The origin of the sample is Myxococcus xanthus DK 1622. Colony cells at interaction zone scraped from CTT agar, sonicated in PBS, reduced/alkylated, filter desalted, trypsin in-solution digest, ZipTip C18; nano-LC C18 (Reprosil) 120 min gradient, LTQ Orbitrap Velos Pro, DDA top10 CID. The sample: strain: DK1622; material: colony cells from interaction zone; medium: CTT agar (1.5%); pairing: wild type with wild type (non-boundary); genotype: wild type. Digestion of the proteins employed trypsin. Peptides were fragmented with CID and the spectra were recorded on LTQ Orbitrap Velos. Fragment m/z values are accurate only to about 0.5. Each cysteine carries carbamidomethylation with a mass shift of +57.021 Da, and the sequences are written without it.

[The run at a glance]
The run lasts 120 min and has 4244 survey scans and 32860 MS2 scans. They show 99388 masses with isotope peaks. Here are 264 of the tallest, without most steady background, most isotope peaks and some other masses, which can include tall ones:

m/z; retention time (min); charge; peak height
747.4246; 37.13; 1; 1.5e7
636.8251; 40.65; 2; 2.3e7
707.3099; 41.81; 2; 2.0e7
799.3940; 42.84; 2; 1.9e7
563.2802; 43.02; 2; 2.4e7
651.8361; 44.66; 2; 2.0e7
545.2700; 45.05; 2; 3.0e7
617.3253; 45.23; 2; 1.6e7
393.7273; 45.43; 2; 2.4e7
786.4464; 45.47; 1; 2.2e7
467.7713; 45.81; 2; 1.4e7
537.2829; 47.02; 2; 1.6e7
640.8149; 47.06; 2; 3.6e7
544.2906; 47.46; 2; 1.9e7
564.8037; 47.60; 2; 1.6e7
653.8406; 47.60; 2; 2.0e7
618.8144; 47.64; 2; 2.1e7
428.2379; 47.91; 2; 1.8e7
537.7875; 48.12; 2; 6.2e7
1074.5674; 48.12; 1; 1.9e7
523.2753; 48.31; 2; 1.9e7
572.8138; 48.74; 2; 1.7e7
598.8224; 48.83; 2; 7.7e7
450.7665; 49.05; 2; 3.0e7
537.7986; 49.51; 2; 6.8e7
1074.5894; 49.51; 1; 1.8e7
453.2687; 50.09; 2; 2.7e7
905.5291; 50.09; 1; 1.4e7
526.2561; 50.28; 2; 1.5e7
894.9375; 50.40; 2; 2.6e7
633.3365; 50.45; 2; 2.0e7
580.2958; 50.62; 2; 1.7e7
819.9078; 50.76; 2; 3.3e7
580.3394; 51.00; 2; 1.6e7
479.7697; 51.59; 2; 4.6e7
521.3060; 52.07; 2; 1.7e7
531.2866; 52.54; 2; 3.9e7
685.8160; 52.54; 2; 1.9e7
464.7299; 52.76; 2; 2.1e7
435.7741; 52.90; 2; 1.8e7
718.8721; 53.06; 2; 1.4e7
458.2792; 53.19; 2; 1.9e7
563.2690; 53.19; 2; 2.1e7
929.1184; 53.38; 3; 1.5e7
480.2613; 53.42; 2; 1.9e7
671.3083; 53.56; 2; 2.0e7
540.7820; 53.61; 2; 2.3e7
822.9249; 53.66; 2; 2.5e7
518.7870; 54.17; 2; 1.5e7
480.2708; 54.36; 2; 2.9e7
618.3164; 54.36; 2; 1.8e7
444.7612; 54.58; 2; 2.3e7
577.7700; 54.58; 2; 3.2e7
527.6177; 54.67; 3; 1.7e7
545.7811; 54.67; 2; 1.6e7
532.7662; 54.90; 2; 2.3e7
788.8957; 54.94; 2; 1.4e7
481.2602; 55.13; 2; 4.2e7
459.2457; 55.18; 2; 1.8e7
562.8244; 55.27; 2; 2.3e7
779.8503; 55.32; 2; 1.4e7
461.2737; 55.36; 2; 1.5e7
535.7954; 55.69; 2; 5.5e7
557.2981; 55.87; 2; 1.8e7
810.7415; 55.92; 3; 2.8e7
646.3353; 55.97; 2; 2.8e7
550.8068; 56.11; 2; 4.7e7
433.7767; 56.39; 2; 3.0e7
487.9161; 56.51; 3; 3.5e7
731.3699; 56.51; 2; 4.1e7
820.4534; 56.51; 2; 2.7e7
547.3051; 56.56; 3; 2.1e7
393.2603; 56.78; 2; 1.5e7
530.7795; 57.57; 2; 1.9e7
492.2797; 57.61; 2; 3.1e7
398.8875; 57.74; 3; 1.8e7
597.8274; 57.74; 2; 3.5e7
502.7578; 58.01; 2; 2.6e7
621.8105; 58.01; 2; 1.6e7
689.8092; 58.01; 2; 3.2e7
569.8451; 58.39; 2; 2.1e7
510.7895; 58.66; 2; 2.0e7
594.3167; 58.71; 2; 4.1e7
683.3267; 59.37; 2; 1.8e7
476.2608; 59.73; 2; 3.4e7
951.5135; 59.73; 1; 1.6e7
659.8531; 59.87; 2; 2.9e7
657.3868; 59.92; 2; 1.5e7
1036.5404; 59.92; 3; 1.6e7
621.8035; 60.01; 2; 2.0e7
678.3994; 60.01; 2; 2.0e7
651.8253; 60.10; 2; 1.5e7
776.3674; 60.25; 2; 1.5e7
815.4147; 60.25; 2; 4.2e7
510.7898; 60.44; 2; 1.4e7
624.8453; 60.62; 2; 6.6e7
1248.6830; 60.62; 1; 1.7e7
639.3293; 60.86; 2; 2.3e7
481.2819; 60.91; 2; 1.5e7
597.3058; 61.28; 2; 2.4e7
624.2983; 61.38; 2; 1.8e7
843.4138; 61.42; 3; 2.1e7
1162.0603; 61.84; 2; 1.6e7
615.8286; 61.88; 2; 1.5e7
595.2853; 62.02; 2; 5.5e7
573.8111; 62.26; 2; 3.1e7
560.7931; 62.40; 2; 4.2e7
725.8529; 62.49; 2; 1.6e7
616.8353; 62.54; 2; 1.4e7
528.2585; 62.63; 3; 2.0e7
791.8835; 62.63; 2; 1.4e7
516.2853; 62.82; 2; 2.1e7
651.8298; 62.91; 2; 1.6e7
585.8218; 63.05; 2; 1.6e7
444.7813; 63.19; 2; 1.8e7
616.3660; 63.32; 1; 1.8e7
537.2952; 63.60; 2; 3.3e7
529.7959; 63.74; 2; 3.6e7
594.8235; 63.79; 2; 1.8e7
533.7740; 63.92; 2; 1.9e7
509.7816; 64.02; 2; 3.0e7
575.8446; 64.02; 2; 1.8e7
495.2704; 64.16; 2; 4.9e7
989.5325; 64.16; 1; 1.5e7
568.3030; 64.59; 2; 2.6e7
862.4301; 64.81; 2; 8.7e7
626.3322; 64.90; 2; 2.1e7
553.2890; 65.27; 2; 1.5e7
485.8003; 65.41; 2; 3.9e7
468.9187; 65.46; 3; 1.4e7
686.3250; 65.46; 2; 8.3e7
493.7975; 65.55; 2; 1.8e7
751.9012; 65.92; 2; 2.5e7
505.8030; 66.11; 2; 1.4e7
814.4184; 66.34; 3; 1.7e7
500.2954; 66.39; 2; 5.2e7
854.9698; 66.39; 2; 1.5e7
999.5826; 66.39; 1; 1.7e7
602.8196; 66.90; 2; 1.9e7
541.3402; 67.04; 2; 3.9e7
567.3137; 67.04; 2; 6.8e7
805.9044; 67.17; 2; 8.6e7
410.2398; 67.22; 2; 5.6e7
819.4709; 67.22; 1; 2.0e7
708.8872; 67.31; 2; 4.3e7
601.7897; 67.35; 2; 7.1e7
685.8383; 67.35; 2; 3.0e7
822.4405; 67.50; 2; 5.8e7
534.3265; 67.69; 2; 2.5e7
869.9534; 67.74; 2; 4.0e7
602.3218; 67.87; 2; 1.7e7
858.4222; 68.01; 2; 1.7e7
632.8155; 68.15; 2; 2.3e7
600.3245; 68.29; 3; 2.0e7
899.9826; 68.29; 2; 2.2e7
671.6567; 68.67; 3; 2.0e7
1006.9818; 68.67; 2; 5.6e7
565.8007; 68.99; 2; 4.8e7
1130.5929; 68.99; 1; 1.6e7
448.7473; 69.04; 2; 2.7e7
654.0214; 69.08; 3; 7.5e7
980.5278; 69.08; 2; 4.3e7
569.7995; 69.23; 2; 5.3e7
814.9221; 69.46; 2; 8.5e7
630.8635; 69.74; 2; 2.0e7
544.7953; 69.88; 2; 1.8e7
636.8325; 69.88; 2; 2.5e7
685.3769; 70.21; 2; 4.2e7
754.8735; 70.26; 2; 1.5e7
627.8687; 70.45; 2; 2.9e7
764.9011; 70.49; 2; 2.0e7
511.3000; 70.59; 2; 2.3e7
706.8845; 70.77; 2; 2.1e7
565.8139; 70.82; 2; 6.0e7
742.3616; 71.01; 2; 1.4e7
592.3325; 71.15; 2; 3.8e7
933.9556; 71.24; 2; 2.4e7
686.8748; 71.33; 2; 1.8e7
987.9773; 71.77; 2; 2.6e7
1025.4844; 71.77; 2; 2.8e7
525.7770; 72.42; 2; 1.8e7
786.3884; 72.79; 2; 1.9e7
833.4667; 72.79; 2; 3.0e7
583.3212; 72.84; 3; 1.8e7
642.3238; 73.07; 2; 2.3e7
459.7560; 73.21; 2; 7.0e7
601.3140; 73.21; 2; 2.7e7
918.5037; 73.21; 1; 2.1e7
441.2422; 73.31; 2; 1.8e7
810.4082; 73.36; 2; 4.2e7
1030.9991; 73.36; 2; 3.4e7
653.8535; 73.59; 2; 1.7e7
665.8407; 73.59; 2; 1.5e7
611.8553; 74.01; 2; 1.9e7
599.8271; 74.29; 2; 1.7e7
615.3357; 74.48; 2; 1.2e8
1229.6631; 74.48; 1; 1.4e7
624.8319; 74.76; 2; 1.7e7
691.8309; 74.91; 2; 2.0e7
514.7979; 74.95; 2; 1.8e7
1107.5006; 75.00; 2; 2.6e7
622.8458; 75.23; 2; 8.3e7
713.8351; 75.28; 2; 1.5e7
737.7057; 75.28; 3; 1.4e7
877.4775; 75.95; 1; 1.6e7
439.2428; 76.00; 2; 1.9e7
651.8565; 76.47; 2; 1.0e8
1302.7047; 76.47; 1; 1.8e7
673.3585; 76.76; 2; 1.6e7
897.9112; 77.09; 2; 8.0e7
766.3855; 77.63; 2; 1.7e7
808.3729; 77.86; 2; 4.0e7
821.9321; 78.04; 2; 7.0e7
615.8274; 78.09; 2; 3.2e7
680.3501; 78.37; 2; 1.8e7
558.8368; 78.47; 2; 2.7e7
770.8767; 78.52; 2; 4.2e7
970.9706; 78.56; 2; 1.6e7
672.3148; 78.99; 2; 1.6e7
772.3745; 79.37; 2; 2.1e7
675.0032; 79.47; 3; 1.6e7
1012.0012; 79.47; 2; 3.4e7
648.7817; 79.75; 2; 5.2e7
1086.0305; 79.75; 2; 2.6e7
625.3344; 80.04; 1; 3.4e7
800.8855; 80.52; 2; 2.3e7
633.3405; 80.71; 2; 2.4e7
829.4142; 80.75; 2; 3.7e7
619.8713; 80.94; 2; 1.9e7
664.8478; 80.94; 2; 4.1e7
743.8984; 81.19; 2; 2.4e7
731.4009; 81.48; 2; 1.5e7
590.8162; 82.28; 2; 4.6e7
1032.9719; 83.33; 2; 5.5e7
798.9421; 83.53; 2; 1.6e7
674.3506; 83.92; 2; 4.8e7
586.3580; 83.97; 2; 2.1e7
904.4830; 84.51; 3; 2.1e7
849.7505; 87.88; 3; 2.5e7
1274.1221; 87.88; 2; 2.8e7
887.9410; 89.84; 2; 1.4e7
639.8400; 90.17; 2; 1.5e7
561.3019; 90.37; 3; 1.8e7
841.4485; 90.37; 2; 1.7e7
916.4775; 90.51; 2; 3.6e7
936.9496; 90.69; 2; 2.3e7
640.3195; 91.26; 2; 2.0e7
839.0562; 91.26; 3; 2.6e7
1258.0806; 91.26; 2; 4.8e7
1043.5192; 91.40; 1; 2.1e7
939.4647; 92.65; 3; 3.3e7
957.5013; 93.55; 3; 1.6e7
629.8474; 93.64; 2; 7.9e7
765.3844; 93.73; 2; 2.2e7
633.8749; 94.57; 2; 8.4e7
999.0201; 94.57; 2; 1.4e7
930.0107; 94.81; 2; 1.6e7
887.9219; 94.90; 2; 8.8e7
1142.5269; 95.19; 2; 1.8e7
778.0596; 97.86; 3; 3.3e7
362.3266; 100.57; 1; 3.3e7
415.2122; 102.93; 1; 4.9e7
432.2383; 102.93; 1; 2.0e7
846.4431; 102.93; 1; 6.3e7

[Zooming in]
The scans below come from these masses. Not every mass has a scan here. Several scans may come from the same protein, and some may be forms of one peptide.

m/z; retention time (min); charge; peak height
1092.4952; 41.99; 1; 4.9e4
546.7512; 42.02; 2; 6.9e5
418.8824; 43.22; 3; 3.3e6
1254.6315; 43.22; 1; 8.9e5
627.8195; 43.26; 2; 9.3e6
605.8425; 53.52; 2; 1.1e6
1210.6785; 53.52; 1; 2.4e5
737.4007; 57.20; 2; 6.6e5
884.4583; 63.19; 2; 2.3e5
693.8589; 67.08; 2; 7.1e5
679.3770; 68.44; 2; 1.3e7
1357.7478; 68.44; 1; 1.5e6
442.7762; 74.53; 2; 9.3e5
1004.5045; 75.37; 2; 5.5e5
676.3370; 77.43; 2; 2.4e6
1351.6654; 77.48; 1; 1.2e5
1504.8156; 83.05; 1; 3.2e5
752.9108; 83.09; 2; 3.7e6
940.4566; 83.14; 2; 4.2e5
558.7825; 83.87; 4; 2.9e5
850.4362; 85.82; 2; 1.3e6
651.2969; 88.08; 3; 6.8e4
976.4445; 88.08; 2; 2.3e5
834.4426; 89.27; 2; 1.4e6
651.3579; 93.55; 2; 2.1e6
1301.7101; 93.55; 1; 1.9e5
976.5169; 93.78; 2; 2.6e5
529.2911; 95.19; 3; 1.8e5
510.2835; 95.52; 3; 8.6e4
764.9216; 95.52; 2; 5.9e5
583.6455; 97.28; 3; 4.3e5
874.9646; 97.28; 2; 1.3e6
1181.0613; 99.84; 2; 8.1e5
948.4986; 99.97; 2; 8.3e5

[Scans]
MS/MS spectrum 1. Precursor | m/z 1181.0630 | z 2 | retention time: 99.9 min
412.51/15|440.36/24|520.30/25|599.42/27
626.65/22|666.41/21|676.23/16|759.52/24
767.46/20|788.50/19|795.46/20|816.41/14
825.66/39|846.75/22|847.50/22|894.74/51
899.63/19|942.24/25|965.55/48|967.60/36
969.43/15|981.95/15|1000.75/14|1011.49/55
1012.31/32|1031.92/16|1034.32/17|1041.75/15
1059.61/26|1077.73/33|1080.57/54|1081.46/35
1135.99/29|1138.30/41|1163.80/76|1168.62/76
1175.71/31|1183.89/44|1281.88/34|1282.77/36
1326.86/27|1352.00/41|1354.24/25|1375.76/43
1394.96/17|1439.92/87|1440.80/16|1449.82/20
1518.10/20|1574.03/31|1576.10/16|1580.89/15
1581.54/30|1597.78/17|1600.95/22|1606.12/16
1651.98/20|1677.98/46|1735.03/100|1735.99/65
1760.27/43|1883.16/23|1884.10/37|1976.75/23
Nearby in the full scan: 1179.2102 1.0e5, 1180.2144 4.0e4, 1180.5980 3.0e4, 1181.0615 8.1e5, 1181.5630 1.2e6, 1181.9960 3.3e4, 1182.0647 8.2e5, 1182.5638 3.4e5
Fragment ions:
894.74	y7
965.55	y8
1352.00	y12
1580.89	y15
1677.98	y16
1735.03	y17
666.41	b7-H2O
1449.82	b16-H2O
599.42	a6
1735.99	y17 isotope
Top candidate: TGSAYFGPAASAIAMAESFLQDR
Match probability: 90%

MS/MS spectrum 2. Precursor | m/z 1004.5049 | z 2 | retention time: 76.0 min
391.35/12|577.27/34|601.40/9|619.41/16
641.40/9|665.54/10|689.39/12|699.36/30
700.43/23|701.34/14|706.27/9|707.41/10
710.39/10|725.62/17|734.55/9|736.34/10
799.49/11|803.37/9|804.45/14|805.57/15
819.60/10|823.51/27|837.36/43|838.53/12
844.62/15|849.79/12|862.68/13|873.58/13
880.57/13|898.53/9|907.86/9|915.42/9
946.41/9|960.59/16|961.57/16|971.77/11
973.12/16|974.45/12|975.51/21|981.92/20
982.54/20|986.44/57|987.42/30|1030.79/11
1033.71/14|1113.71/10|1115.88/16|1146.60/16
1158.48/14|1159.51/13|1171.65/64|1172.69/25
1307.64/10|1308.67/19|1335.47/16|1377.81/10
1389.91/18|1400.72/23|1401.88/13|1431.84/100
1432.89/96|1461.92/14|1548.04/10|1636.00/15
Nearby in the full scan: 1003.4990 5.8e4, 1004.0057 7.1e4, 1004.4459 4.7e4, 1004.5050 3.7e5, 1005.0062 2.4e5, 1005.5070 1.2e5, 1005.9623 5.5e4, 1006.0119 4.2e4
Fragment ions:
619.41	y7
975.51	y10
1171.65	y12
1431.84	y14
1636.00	y16
577.27	b5
837.36	b7
1146.60	b10
838.53	b7 isotope
1172.69	y12 isotope
1432.89	y14 isotope
Top candidate: KDEGFPYPVLQDASGTVGK
Match probability: 99%

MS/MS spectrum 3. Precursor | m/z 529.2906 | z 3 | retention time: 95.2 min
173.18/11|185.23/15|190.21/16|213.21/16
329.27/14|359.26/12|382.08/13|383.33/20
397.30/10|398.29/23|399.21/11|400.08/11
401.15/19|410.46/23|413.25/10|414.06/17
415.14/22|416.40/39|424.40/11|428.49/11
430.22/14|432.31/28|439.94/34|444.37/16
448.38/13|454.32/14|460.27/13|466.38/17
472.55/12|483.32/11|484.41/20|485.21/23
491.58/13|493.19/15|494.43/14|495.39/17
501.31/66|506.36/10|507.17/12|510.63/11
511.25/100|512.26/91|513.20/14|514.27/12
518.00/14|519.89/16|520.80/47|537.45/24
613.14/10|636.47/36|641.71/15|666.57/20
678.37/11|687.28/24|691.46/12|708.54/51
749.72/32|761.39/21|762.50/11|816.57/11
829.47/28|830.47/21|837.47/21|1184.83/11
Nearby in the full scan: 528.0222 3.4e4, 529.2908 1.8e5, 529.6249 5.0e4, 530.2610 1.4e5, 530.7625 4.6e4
Fragment ions:
190.21	y2
708.54	y7
837.47	y8
213.21	b2
636.47	b7
749.72	b8
439.94	b9^2
173.18	y2-NH3
691.46	y7-NH3
185.23	a2
Top candidate: VLPAAALLEGQYGING
Match probability: 25%

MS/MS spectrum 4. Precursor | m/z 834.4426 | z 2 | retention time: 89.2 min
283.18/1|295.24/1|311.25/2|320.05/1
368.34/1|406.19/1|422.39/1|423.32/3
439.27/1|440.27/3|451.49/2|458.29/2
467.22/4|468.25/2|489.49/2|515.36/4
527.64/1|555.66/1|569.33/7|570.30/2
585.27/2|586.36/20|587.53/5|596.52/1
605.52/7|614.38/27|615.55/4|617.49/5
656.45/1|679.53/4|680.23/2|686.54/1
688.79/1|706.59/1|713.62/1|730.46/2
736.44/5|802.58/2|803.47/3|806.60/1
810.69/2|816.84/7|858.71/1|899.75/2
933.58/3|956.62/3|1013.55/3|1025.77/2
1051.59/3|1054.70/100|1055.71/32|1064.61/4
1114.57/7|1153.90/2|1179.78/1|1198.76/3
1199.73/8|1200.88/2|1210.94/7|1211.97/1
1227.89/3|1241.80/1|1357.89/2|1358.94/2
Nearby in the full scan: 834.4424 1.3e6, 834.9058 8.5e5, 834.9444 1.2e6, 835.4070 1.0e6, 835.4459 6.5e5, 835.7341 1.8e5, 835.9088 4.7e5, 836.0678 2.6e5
Fragment ions:
617.49	y7
730.46	y8
1054.70	y11
679.53	y14^2
515.36	b4
614.38	b5
1051.59	b9
440.27	b3-H2O
586.36	a5
615.55	b5 isotope
1055.71	y11 isotope
Top candidate: YFFGVPVQIGAGGVEK
Match probability: 99%

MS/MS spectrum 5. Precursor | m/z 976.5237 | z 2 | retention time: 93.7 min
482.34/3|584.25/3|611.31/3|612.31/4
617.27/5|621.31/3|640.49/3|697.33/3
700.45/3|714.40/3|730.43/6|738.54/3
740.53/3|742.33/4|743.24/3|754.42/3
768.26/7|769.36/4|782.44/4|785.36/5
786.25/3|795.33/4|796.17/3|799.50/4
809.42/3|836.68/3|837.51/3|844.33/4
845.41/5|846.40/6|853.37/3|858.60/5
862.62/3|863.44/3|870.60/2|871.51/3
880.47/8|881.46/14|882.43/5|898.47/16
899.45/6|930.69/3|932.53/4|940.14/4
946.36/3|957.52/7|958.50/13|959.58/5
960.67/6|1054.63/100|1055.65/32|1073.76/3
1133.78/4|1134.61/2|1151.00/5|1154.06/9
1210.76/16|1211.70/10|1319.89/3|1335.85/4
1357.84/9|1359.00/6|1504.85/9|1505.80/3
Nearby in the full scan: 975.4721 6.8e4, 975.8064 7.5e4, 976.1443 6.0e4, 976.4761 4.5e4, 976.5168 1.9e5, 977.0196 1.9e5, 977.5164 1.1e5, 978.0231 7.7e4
Relative to scan 4, the neutral mass is about 284.16 Da heavier. Shared peaks include that scan's y7, y8 and y11. Moved by the same mass: that scan's b4 to 799.50 (b7 here), b5 to 898.47 (b8 here), b9 to 1335.85 (b12 here).
Fragment ions:
617.27	y7
730.43	y8
858.60	y9
957.52	y10
1054.63	y11
1210.76	y13
1357.84	y14
1504.85	y15
742.33	b6
799.50	b7
898.47	b8
1335.85	b12
782.44	b7-NH3
880.47	b8-H2O
881.46	b8-NH3
714.40	a6
882.43	b8-NH3 isotope
899.45	b8 isotope
1055.65	y11 isotope
1211.70	y13 isotope
1359.00	y14 isotope
1505.80	y15 isotope
Top candidate: INGYFFGVPVQIGAGGVEK
Match probability: 99%

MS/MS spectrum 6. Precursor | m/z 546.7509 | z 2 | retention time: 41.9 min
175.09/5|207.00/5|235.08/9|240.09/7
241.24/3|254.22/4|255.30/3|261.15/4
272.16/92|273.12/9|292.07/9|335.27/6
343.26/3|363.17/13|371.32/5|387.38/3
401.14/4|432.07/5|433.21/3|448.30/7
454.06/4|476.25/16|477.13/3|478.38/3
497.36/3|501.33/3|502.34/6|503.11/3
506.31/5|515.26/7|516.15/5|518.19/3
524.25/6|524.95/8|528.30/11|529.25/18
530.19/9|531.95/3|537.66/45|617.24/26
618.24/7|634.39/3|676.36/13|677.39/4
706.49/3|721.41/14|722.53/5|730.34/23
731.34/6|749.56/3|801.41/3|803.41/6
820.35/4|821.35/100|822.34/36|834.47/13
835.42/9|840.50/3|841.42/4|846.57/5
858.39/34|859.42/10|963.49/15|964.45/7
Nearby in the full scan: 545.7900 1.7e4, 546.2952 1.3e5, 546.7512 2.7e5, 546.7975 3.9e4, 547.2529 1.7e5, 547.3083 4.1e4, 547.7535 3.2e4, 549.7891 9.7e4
Fragment ions:
175.09	y1
272.16	y2
502.34	y4
617.24	y5
730.34	y6
801.41	y7
401.14	y7^2
858.39	y8
235.08	b2
292.07	b3
363.17	b4
476.25	b5
821.35	b8
254.22	y2-H2O
841.42	y8-NH3
803.41	b8-H2O
448.30	a5
537.66	parent-H2O^2
477.13	b5 isotope
618.24	y5 isotope
731.34	y6 isotope
822.34	b8 isotope
859.42	y8 isotope
Top candidate: YAGAIDDDPR
Match probability: 99%

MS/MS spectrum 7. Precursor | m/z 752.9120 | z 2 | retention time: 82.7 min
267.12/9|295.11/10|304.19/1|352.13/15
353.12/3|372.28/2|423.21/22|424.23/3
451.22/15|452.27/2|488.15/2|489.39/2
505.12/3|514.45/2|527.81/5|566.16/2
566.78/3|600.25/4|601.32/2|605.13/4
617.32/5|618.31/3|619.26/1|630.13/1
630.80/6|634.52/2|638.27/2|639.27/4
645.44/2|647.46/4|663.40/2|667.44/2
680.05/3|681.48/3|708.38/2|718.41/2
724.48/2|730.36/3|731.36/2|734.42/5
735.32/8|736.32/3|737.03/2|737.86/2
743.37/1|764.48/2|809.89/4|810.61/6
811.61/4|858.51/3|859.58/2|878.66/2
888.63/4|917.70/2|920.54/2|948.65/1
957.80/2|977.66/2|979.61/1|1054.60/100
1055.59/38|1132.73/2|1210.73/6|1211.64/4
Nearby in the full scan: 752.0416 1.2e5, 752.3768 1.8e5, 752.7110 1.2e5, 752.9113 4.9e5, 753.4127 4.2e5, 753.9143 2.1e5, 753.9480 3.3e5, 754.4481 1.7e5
Relative to scan 4, this peptide measures about 163.06 Da lighter. Shared peaks include scan 4's y7, y8 and y11. Moved by the same mass: scan 4's b4 to 352.13 (b3 here), b5 to 451.22 (b4 here), b9 to 888.63 (b8 here).
Fragment ions:
617.32	y7
730.36	y8
858.51	y9
1054.60	y11
527.81	y11^2
1210.73	y13
295.11	b2
352.13	b3
451.22	b4
647.46	b6
888.63	b8
600.25	y7-NH3
267.12	a2
423.21	a4
353.12	b3 isotope
452.27	b4 isotope
601.32	y7-NH3 isotope
1055.59	y11 isotope
Top candidate: FFGVPVQIGAGGVEK
Match probability: 99%

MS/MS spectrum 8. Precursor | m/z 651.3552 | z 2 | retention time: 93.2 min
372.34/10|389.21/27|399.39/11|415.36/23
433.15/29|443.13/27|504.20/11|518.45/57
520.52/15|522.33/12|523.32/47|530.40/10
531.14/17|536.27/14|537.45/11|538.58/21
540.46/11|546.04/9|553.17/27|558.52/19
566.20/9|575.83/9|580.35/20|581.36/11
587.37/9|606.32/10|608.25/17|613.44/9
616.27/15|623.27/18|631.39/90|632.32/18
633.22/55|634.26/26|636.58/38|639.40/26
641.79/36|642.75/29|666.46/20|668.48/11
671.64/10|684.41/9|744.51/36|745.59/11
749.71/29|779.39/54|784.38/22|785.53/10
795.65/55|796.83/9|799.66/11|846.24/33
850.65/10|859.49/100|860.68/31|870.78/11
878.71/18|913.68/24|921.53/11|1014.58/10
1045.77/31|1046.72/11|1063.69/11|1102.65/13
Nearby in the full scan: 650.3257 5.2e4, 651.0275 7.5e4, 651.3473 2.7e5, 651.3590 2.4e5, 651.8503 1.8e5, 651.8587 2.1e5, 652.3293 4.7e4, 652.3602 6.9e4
Fragment ions:
553.17	y5
779.39	y7
921.53	y9
523.32	b6
1063.69	b11
Top candidate: VLPAAALLEGQYG
Match probability: 99%

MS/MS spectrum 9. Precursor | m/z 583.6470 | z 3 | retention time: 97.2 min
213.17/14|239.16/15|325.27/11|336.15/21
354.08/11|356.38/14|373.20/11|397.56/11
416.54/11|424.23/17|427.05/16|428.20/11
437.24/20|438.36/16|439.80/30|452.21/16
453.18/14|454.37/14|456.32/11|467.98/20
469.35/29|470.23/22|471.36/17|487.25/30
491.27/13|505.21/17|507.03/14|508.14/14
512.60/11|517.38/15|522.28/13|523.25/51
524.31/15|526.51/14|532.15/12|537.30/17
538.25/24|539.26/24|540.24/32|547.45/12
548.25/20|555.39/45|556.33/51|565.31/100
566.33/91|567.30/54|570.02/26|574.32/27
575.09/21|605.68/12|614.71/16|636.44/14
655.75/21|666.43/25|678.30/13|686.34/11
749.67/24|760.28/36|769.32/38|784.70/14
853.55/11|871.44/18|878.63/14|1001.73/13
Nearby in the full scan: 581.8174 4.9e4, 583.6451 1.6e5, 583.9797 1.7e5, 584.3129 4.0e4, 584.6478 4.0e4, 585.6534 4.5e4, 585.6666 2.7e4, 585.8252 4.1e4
Fragment ions:
239.16	y2
686.34	y6
871.44	y8
213.17	b2
452.21	b5
636.44	b7
749.67	b8
878.63	b9
439.80	b9^2
784.70	b16^2
336.15	y3-NH3
505.21	y5-H2O or b6-H2O
523.25	y5 or b6
Top candidate: VLPAAALLEGQYGINGY
Match probability: 80%

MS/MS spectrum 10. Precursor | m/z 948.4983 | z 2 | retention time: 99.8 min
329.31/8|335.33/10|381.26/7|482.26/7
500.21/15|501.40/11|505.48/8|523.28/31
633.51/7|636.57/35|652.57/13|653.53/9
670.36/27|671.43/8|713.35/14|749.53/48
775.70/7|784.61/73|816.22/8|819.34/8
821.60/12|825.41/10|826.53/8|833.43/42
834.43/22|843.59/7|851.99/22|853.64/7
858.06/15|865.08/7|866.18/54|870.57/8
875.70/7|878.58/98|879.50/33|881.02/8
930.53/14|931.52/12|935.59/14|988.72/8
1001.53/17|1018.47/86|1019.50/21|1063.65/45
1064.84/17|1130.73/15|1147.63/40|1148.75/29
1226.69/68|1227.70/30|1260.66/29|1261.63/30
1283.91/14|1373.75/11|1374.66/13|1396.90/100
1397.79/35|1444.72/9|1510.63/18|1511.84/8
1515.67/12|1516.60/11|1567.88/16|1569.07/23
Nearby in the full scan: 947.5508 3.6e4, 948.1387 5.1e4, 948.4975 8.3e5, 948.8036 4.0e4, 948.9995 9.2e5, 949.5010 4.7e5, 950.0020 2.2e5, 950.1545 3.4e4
Compared with scan 8, this peptide measures about 594.29 Da heavier. Recurring here: scan 8's b6 and b11. Shifted by that mass: scan 8's y5 to 1147.63 (y10 here), y7 to 1373.75 (y12 here), y9 to 1515.67 (y14 here).
Fragment ions:
329.31	y2
500.21	y4
670.36	y6
833.43	y7
1018.47	y9
1147.63	y10
1260.66	y11
1373.75	y12
1444.72	y13
1515.67	y14
381.26	b4
523.28	b6
636.57	b7
749.53	b8
878.58	b9
935.59	b10
1063.65	b11
1226.69	b12
1396.90	b14
1567.88	b16
482.26	y4-H2O
1001.53	y9-NH3
505.48	b6-H2O
671.43	y6 isotope
834.43	y7 isotope
879.50	b9 isotope
1019.50	y9 isotope
1064.84	b11 isotope
1148.75	y10 isotope
1227.70	b12 isotope
1397.79	b14 isotope
1516.60	y14 isotope
Top candidate: VLPAAALLEGQYGINGYF
Match probability: 99%

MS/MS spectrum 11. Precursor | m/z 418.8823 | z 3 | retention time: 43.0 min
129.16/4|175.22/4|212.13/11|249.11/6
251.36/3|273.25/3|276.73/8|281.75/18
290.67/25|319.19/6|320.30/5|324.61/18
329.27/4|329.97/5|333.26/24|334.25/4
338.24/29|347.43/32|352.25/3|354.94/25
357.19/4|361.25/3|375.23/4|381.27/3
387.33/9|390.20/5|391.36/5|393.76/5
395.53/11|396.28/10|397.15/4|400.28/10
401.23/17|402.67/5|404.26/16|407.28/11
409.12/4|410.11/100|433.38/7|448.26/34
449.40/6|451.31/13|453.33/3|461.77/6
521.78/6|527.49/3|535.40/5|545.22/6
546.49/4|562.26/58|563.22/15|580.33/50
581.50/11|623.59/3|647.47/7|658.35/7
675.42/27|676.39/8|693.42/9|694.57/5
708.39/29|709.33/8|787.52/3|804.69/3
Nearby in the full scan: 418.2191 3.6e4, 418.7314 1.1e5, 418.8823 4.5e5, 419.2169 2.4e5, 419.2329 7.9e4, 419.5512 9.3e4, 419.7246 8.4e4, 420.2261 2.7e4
Fragment ions:
333.26	y3
448.26	y4
562.26	y5
675.42	y6
352.25	b3
451.31	b4
580.33	b5
290.67	b5^2
693.42	b6
347.43	b6^2
404.26	b7^2
461.77	b8^2
129.16	y1-H2O
281.75	y5^2 or b5-H2O^2
338.24	y6^2 or b6-H2O^2
449.40	y4 isotope
563.22	y5 isotope
581.50	b5 isotope
676.39	y6 isotope
694.57	b6 isotope
Top candidate: IHTVELNDGEK
Match probability: 99%

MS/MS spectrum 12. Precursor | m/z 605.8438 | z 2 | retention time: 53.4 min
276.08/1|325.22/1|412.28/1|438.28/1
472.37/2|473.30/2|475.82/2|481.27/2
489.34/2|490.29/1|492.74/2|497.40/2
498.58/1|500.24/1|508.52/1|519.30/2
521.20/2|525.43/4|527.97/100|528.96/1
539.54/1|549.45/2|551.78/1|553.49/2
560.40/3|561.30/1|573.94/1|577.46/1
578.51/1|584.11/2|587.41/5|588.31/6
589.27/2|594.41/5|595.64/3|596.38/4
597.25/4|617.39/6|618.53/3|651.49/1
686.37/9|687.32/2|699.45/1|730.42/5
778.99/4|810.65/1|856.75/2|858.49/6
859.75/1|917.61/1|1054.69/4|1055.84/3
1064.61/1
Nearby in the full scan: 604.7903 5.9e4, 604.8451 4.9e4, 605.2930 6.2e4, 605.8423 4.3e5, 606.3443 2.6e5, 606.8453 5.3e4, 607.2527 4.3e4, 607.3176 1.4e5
Relative to scan 7, this peptide measures about 294.14 Da lighter. Shared peaks include scan 7's y7, y8, y9, y11 and y11^2. Moved by the same mass: scan 7's b8 to 594.41 (b6 here).
Fragment ions:
489.34	y5
560.40	y6
617.39	y7
730.42	y8
858.49	y9
1054.69	y11
527.97	y11^2
481.27	b5
594.41	b6
618.53	y7 isotope
1055.84	y11 isotope
Top candidate: GVPVQIGAGGVEK
Match probability: 99%

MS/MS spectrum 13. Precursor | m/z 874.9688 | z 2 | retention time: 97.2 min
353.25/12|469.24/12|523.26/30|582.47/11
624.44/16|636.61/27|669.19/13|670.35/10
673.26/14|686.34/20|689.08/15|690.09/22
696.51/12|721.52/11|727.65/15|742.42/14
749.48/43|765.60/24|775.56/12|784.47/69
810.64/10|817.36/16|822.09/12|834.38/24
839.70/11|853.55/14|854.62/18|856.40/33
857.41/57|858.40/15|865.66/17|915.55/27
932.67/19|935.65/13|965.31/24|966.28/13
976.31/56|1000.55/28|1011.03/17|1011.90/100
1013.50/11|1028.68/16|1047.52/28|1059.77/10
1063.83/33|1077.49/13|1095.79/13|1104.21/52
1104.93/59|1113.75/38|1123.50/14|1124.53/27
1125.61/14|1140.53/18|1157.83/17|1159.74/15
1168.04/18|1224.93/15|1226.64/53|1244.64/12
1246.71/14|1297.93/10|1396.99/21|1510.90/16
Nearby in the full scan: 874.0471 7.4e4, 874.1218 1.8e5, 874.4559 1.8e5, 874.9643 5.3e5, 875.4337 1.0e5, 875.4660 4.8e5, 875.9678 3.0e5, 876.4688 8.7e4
Against scan 10, this peptide measures about 147.06 Da lighter. Shared peaks include scan 10's b7, b8, b10, b11 and b14. Shifted by that mass: that scan's y7 to 686.34 (y6 here), y10 to 1000.55 (y9 here), y11 to 1113.75 (y10 here), y12 to 1226.64 (y11 here).
Fragment ions:
686.34	y6
1000.55	y9
1113.75	y10
1226.64	y11
636.61	b7
749.48	b8
935.65	b10
1063.83	b11
1396.99	b14
1510.90	b15
353.25	y3 or a4
523.26	y5 or b6
Top candidate: VLPAAALLEGQYGINGY
Match probability: 99%

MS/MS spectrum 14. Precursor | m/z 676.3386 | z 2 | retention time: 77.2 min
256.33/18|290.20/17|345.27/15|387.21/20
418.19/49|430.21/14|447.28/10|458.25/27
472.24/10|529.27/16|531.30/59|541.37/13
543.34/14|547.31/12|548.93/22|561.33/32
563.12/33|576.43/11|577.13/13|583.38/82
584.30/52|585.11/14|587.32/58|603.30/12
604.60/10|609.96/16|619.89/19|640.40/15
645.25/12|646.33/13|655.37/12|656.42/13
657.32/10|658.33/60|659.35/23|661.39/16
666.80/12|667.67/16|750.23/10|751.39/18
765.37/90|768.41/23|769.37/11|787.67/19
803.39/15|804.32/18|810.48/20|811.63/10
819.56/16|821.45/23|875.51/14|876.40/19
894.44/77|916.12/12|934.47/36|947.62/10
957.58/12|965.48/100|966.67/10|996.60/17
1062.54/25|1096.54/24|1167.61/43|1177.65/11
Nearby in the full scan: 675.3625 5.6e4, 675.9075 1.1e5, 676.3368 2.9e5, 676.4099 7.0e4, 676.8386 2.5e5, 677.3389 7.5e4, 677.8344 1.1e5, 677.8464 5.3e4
Fragment ions:
290.20	y2
418.19	y3
531.30	y4
765.37	y6
894.44	y7
965.48	y8
1096.54	y9
548.93	y9^2
1167.61	y10
387.21	b4
458.25	b5
587.32	b6
821.45	b8
934.47	b9
1062.54	b10
1177.65	b11
661.39	y5-NH3
876.40	y7-H2O
803.39	b8-H2O
430.21	a5
646.33	a7
966.67	y8 isotope
Top candidate: AIAMAESFLQDR
Match probability: 99%

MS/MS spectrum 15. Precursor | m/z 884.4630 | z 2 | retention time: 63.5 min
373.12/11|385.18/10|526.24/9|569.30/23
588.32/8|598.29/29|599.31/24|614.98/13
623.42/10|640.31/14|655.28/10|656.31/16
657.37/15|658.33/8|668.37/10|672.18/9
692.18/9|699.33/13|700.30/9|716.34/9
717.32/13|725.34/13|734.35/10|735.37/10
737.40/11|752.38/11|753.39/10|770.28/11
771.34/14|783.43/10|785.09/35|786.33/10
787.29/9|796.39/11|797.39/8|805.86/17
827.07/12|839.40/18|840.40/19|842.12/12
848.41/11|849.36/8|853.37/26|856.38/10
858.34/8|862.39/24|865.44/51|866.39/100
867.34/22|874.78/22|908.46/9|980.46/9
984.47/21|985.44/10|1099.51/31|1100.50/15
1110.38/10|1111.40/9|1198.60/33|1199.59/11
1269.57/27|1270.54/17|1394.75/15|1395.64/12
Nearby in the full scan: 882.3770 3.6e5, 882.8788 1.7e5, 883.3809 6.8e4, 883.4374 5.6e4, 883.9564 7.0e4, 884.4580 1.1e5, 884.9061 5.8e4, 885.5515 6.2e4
Fragment ions:
373.12	y3
588.32	y5
725.34	y6
796.39	y7
984.47	y9
1099.51	y10
1198.60	y11
1269.57	y12
785.09	y14^2
385.18	b3
569.30	b5
668.37	b6
783.43	b7
1394.75	b13
985.44	y9 isotope
1100.50	y10 isotope
1199.59	y11 isotope
1270.54	y12 isotope
1395.64	b13 isotope
Top candidate: VVWLAVDSTAHNTPEK picked at isotope +1
Match probability: 99%

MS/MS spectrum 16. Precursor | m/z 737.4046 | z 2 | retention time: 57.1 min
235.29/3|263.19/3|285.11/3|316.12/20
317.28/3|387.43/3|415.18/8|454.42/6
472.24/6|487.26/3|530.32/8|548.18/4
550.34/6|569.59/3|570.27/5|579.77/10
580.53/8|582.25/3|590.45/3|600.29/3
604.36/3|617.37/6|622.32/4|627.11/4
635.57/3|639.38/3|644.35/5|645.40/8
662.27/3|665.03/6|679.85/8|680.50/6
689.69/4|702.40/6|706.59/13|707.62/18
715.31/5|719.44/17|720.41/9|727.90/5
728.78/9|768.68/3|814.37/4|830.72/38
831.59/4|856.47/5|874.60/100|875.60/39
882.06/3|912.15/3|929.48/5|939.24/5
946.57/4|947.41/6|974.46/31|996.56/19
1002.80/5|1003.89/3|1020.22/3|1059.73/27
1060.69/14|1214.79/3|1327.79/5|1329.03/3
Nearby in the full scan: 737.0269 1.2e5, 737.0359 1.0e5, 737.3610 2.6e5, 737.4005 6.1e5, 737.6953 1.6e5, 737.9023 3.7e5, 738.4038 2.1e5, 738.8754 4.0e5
Fragment ions:
706.59	y6
874.60	y8
1002.80	y9
1059.73	y10
530.32	y10^2
579.77	y11^2
316.12	b3
415.18	b4
472.24	b5
600.29	b6
1214.79	b12
1327.79	b13
856.47	y8-H2O
454.42	b5-H2O
582.25	b6-H2O
728.78	parent-H2O^2
875.60	y8 isotope
1003.89	y9 isotope
1060.69	y10 isotope
Top candidate: DAEVGKPAPTFTLK
Match probability: 99%

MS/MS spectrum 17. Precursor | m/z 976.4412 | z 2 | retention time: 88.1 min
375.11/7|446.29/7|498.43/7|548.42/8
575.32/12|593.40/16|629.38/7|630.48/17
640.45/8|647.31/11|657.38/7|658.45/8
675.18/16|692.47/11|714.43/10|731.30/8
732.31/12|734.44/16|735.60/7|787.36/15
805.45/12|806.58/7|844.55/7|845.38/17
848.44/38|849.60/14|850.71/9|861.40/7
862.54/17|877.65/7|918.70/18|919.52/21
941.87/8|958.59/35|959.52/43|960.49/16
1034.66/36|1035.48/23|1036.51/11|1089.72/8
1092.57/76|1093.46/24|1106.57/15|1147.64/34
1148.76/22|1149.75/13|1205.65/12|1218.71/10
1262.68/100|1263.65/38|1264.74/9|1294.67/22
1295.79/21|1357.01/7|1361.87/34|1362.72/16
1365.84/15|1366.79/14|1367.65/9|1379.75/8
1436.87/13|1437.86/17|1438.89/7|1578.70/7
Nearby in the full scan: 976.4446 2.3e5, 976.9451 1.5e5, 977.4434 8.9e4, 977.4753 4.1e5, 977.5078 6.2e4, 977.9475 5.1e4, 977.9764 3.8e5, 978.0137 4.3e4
Fragment ions:
446.29	y4
734.44	y6
919.52	y8
1034.66	y9
1147.64	y10
1294.67	y11
1365.84	y12
1436.87	y13
861.40	y16^2
658.45	b7
918.70	b9
1218.71	b12
498.43	b5-H2O
640.45	b7-H2O
630.48	a7
787.36	y7-H2O or b8-H2O
805.45	y7 or b8
735.60	y6 isotope
1035.48	y9 isotope
1148.76	y10 isotope
1295.79	y11 isotope
1366.79	y12 isotope
Top candidate: TEADVAAFIDNACQAAER
Match probability: 99%

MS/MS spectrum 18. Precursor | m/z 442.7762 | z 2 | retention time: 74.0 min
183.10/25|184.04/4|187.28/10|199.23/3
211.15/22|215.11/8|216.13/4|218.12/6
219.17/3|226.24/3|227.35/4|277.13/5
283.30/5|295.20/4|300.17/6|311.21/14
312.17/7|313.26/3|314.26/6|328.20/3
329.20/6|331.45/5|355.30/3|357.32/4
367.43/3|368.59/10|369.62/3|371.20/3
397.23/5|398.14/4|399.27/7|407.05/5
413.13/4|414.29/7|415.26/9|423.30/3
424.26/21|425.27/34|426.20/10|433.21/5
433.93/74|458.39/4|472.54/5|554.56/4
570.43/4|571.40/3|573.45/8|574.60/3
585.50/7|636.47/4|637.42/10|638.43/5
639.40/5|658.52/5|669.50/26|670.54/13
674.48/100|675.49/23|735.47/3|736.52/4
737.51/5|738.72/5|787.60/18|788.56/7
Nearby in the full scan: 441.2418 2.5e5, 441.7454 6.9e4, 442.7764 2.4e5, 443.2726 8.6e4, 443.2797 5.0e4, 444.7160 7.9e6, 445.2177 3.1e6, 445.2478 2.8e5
Fragment ions:
218.12	y2
573.45	y5
674.48	y6
787.60	y7
211.15	b2
314.26	y3-NH3
423.30	b4-H2O
183.10	a2
433.93	parent-H2O^2
574.60	y5 isotope
675.49	y6 isotope
788.56	y7 isotope
Top candidate: PLTELIAK
Match probability: 99%

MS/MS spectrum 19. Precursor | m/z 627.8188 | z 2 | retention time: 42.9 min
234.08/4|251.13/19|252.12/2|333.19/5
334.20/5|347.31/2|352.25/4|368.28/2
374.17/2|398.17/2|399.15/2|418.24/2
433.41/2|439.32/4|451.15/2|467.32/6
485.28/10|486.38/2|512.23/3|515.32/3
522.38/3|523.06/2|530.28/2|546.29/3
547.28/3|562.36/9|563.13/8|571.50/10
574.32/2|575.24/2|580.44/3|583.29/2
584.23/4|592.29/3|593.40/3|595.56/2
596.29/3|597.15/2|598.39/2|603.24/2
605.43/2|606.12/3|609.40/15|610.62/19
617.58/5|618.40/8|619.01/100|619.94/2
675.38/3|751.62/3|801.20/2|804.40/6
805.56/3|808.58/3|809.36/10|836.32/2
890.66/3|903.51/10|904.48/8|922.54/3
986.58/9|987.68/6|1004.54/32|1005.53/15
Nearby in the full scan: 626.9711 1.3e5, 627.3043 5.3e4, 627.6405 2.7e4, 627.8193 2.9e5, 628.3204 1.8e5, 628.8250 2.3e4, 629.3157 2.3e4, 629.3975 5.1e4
Same neutral mass as scan 11, at another charge and at about the same time. Shared peaks include scan 11's b3, b5 and y3.
Fragment ions:
333.19	y3
804.40	y7
903.51	y8
1004.54	y9
571.50	y10^2
251.13	b2
352.25	b3
580.44	b5
922.54	b8
986.58	y9-H2O
562.36	y5 or b5-H2O
619.01	parent-H2O^2
805.56	y7 isotope
987.68	y9-H2O isotope
1005.53	y9 isotope
Top candidate: IHTVELNDGEK
Match probability: 99%

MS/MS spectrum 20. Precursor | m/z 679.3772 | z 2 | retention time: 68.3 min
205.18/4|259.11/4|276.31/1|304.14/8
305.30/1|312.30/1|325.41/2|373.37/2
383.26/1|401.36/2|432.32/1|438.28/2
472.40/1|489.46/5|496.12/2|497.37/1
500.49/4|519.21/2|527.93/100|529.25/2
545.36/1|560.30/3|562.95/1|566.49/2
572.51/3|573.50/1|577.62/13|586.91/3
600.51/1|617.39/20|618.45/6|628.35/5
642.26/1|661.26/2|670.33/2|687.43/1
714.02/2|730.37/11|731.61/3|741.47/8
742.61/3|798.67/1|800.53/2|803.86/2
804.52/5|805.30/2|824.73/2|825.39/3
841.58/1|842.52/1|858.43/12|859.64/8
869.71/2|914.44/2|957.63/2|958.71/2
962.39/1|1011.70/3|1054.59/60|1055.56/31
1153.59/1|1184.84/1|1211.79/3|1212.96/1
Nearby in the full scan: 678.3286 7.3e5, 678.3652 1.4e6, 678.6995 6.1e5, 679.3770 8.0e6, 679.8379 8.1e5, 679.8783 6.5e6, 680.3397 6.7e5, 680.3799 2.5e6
Compared with scan 12, the neutral mass is about 147.07 Da heavier. Recurring here: scan 12's y5, y6, y7, y8, y9, y11 and y11^2. Moved by the same mass: that scan's b5 to 628.35 (b6 here), b6 to 741.47 (b7 here).
Fragment ions:
489.46	y5
560.30	y6
617.39	y7
730.37	y8
858.43	y9
957.63	y10
1054.59	y11
527.93	y11^2
577.62	y12^2
205.18	b2
304.14	b3
500.49	b5
628.35	b6
741.47	b7
1211.79	b13
259.11	y2-NH3
373.37	a4
618.45	y7 isotope
742.61	b7 isotope
1055.56	y11 isotope
1212.96	b13 isotope
Top candidate: FGVPVQIGAGGVEK
Match probability: 99%

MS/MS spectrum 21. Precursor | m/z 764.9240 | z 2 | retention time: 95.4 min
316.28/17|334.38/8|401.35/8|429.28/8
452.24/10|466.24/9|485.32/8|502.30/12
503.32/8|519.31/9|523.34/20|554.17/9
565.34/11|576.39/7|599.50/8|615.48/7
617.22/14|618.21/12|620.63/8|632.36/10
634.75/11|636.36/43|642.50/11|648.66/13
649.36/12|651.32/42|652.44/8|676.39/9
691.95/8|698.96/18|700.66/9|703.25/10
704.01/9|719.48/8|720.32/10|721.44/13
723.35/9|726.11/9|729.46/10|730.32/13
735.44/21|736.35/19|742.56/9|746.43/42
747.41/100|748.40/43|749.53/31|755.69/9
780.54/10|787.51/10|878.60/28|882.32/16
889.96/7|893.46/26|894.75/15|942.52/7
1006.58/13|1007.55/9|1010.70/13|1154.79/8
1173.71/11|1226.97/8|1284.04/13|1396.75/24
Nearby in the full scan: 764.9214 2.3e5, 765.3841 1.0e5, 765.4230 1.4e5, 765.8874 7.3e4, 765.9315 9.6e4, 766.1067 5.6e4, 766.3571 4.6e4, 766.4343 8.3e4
Relative to scan 13, the neutral mass is about 220.09 Da lighter. The peaks in common include scan 13's b7 and b14. Moved by the same mass: scan 13's y6 to 466.24 (y4 here), y10 to 893.46 (y8 here), y11 to 1006.58 (y9 here).
Fragment ions:
466.24	y4
651.32	y6
893.46	y8
1006.58	y9
452.24	b5
523.34	b6
636.36	b7
878.60	b9
1396.75	b14
576.39	y5-H2O
652.44	y6 isotope
1007.55	y9 isotope
Top candidate: VLPAAALLEGQYGIN
Match probability: 99%

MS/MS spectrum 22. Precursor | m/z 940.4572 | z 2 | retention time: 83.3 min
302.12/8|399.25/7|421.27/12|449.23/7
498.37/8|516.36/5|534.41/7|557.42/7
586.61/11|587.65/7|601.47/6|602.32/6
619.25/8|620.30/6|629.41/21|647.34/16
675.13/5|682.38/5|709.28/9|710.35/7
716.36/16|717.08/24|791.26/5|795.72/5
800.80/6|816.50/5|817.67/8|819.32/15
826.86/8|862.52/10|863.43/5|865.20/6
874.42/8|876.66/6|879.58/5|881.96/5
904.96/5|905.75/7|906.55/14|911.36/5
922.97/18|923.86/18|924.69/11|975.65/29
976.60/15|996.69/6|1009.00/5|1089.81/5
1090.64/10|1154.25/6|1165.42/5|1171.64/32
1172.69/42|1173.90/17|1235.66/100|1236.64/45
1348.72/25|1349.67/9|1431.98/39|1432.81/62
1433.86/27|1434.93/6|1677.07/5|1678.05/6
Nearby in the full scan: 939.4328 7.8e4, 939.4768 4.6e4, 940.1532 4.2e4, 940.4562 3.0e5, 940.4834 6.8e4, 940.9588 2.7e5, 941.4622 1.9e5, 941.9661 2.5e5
Compared with scan 2, this peptide measures about 128.10 Da lighter. Shared peaks include that scan's y7, y10, y12 and y14. Shifted by that mass: scan 2's b5 to 449.23 (b4 here), b7 to 709.28 (b6 here).
Fragment ions:
619.25	y7
862.52	y9
975.65	y10
1171.64	y12
586.61	y12^2
1431.98	y14
302.12	b3
449.23	b4
709.28	b6
1677.07	b16
601.47	y7-H2O
421.27	a4
716.36	y8-H2O or y14^2
863.43	y9 isotope
976.60	y10 isotope
1678.05	b16 isotope
Top candidate: DEGFPYPVLQDASGTVGK
Match probability: 90%

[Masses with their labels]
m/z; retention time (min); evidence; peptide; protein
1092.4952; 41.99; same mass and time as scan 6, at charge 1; YAGAIDDDPR; Thioredoxin domain-containing protein (Q1DFK3)
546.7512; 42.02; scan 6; YAGAIDDDPR; Thioredoxin domain-containing protein (Q1DFK3)
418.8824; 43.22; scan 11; IHTVELNDGEK; mdh
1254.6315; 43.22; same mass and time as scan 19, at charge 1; IHTVELNDGEK; mdh
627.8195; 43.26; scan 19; IHTVELNDGEK; mdh
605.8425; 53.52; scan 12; GVPVQIGAGGVEK; mdh
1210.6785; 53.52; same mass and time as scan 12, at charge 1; GVPVQIGAGGVEK; mdh
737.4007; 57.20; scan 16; DAEVGKPAPTFTLK; Thioredoxin domain-containing protein (Q1DFK3)
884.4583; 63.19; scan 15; VVWLAVDSTAHNTPEK picked at isotope +1; Thioredoxin domain-containing protein (Q1DFK3)
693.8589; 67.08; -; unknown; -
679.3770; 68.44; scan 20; FGVPVQIGAGGVEK; mdh
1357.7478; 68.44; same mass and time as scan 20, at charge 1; FGVPVQIGAGGVEK; mdh
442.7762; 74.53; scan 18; PLTELIAK; mdh
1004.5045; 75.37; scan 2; KDEGFPYPVLQDASGTVGK; Thioredoxin domain-containing protein (Q1DFK3)
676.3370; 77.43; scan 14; AIAMAESFLQDR; mdh
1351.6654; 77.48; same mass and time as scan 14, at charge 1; AIAMAESFLQDR; mdh
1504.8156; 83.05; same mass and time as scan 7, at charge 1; FFGVPVQIGAGGVEK; mdh
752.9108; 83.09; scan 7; FFGVPVQIGAGGVEK; mdh
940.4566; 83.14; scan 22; DEGFPYPVLQDASGTVGK; Thioredoxin domain-containing protein (Q1DFK3)
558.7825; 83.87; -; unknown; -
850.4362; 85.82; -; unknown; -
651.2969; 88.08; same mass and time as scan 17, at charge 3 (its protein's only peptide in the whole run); TEADVAAFIDNACQAAER; Acetyltransferase, GNAT family (Q1DDF0) (rests on one peptide)
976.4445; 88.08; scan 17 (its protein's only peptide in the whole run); TEADVAAFIDNACQAAER; Acetyltransferase, GNAT family (Q1DDF0) (rests on one peptide)
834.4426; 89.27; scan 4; YFFGVPVQIGAGGVEK; mdh
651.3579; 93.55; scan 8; VLPAAALLEGQYG; mdh
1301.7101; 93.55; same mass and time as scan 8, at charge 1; VLPAAALLEGQYG; mdh
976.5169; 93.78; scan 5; INGYFFGVPVQIGAGGVEK; mdh
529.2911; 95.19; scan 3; VLPAAALLEGQYGING (only a guess); mdh, if the peptide is right
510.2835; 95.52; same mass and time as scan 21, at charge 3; VLPAAALLEGQYGIN; mdh
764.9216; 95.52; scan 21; VLPAAALLEGQYGIN; mdh
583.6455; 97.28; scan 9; VLPAAALLEGQYGINGY (uncertain); mdh, if the peptide is right
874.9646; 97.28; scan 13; VLPAAALLEGQYGINGY; mdh
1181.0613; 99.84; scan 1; TGSAYFGPAASAIAMAESFLQDR; mdh
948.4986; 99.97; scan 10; VLPAAALLEGQYGINGYF; mdh

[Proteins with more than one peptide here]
- Scans 1, 4, 5, 7, 8, 10, 11, 12, 13, 14, 18, 19, 20 and 21: 13 peptides of Malate dehydrogenase (mdh, Q6ZZC6). These scans cover residues 198-205, 228-250 and 253-295 of its 314 residues. Scans 3 and 9 may belong here too.
- Scans 2, 6, 15, 16 and 22: 5 peptides of Thioredoxin domain-containing protein (MXAN_0290, Q1DFK3). These scans cover residues 22-35, 85-100, 106-124 and 145-154 of its 193 residues.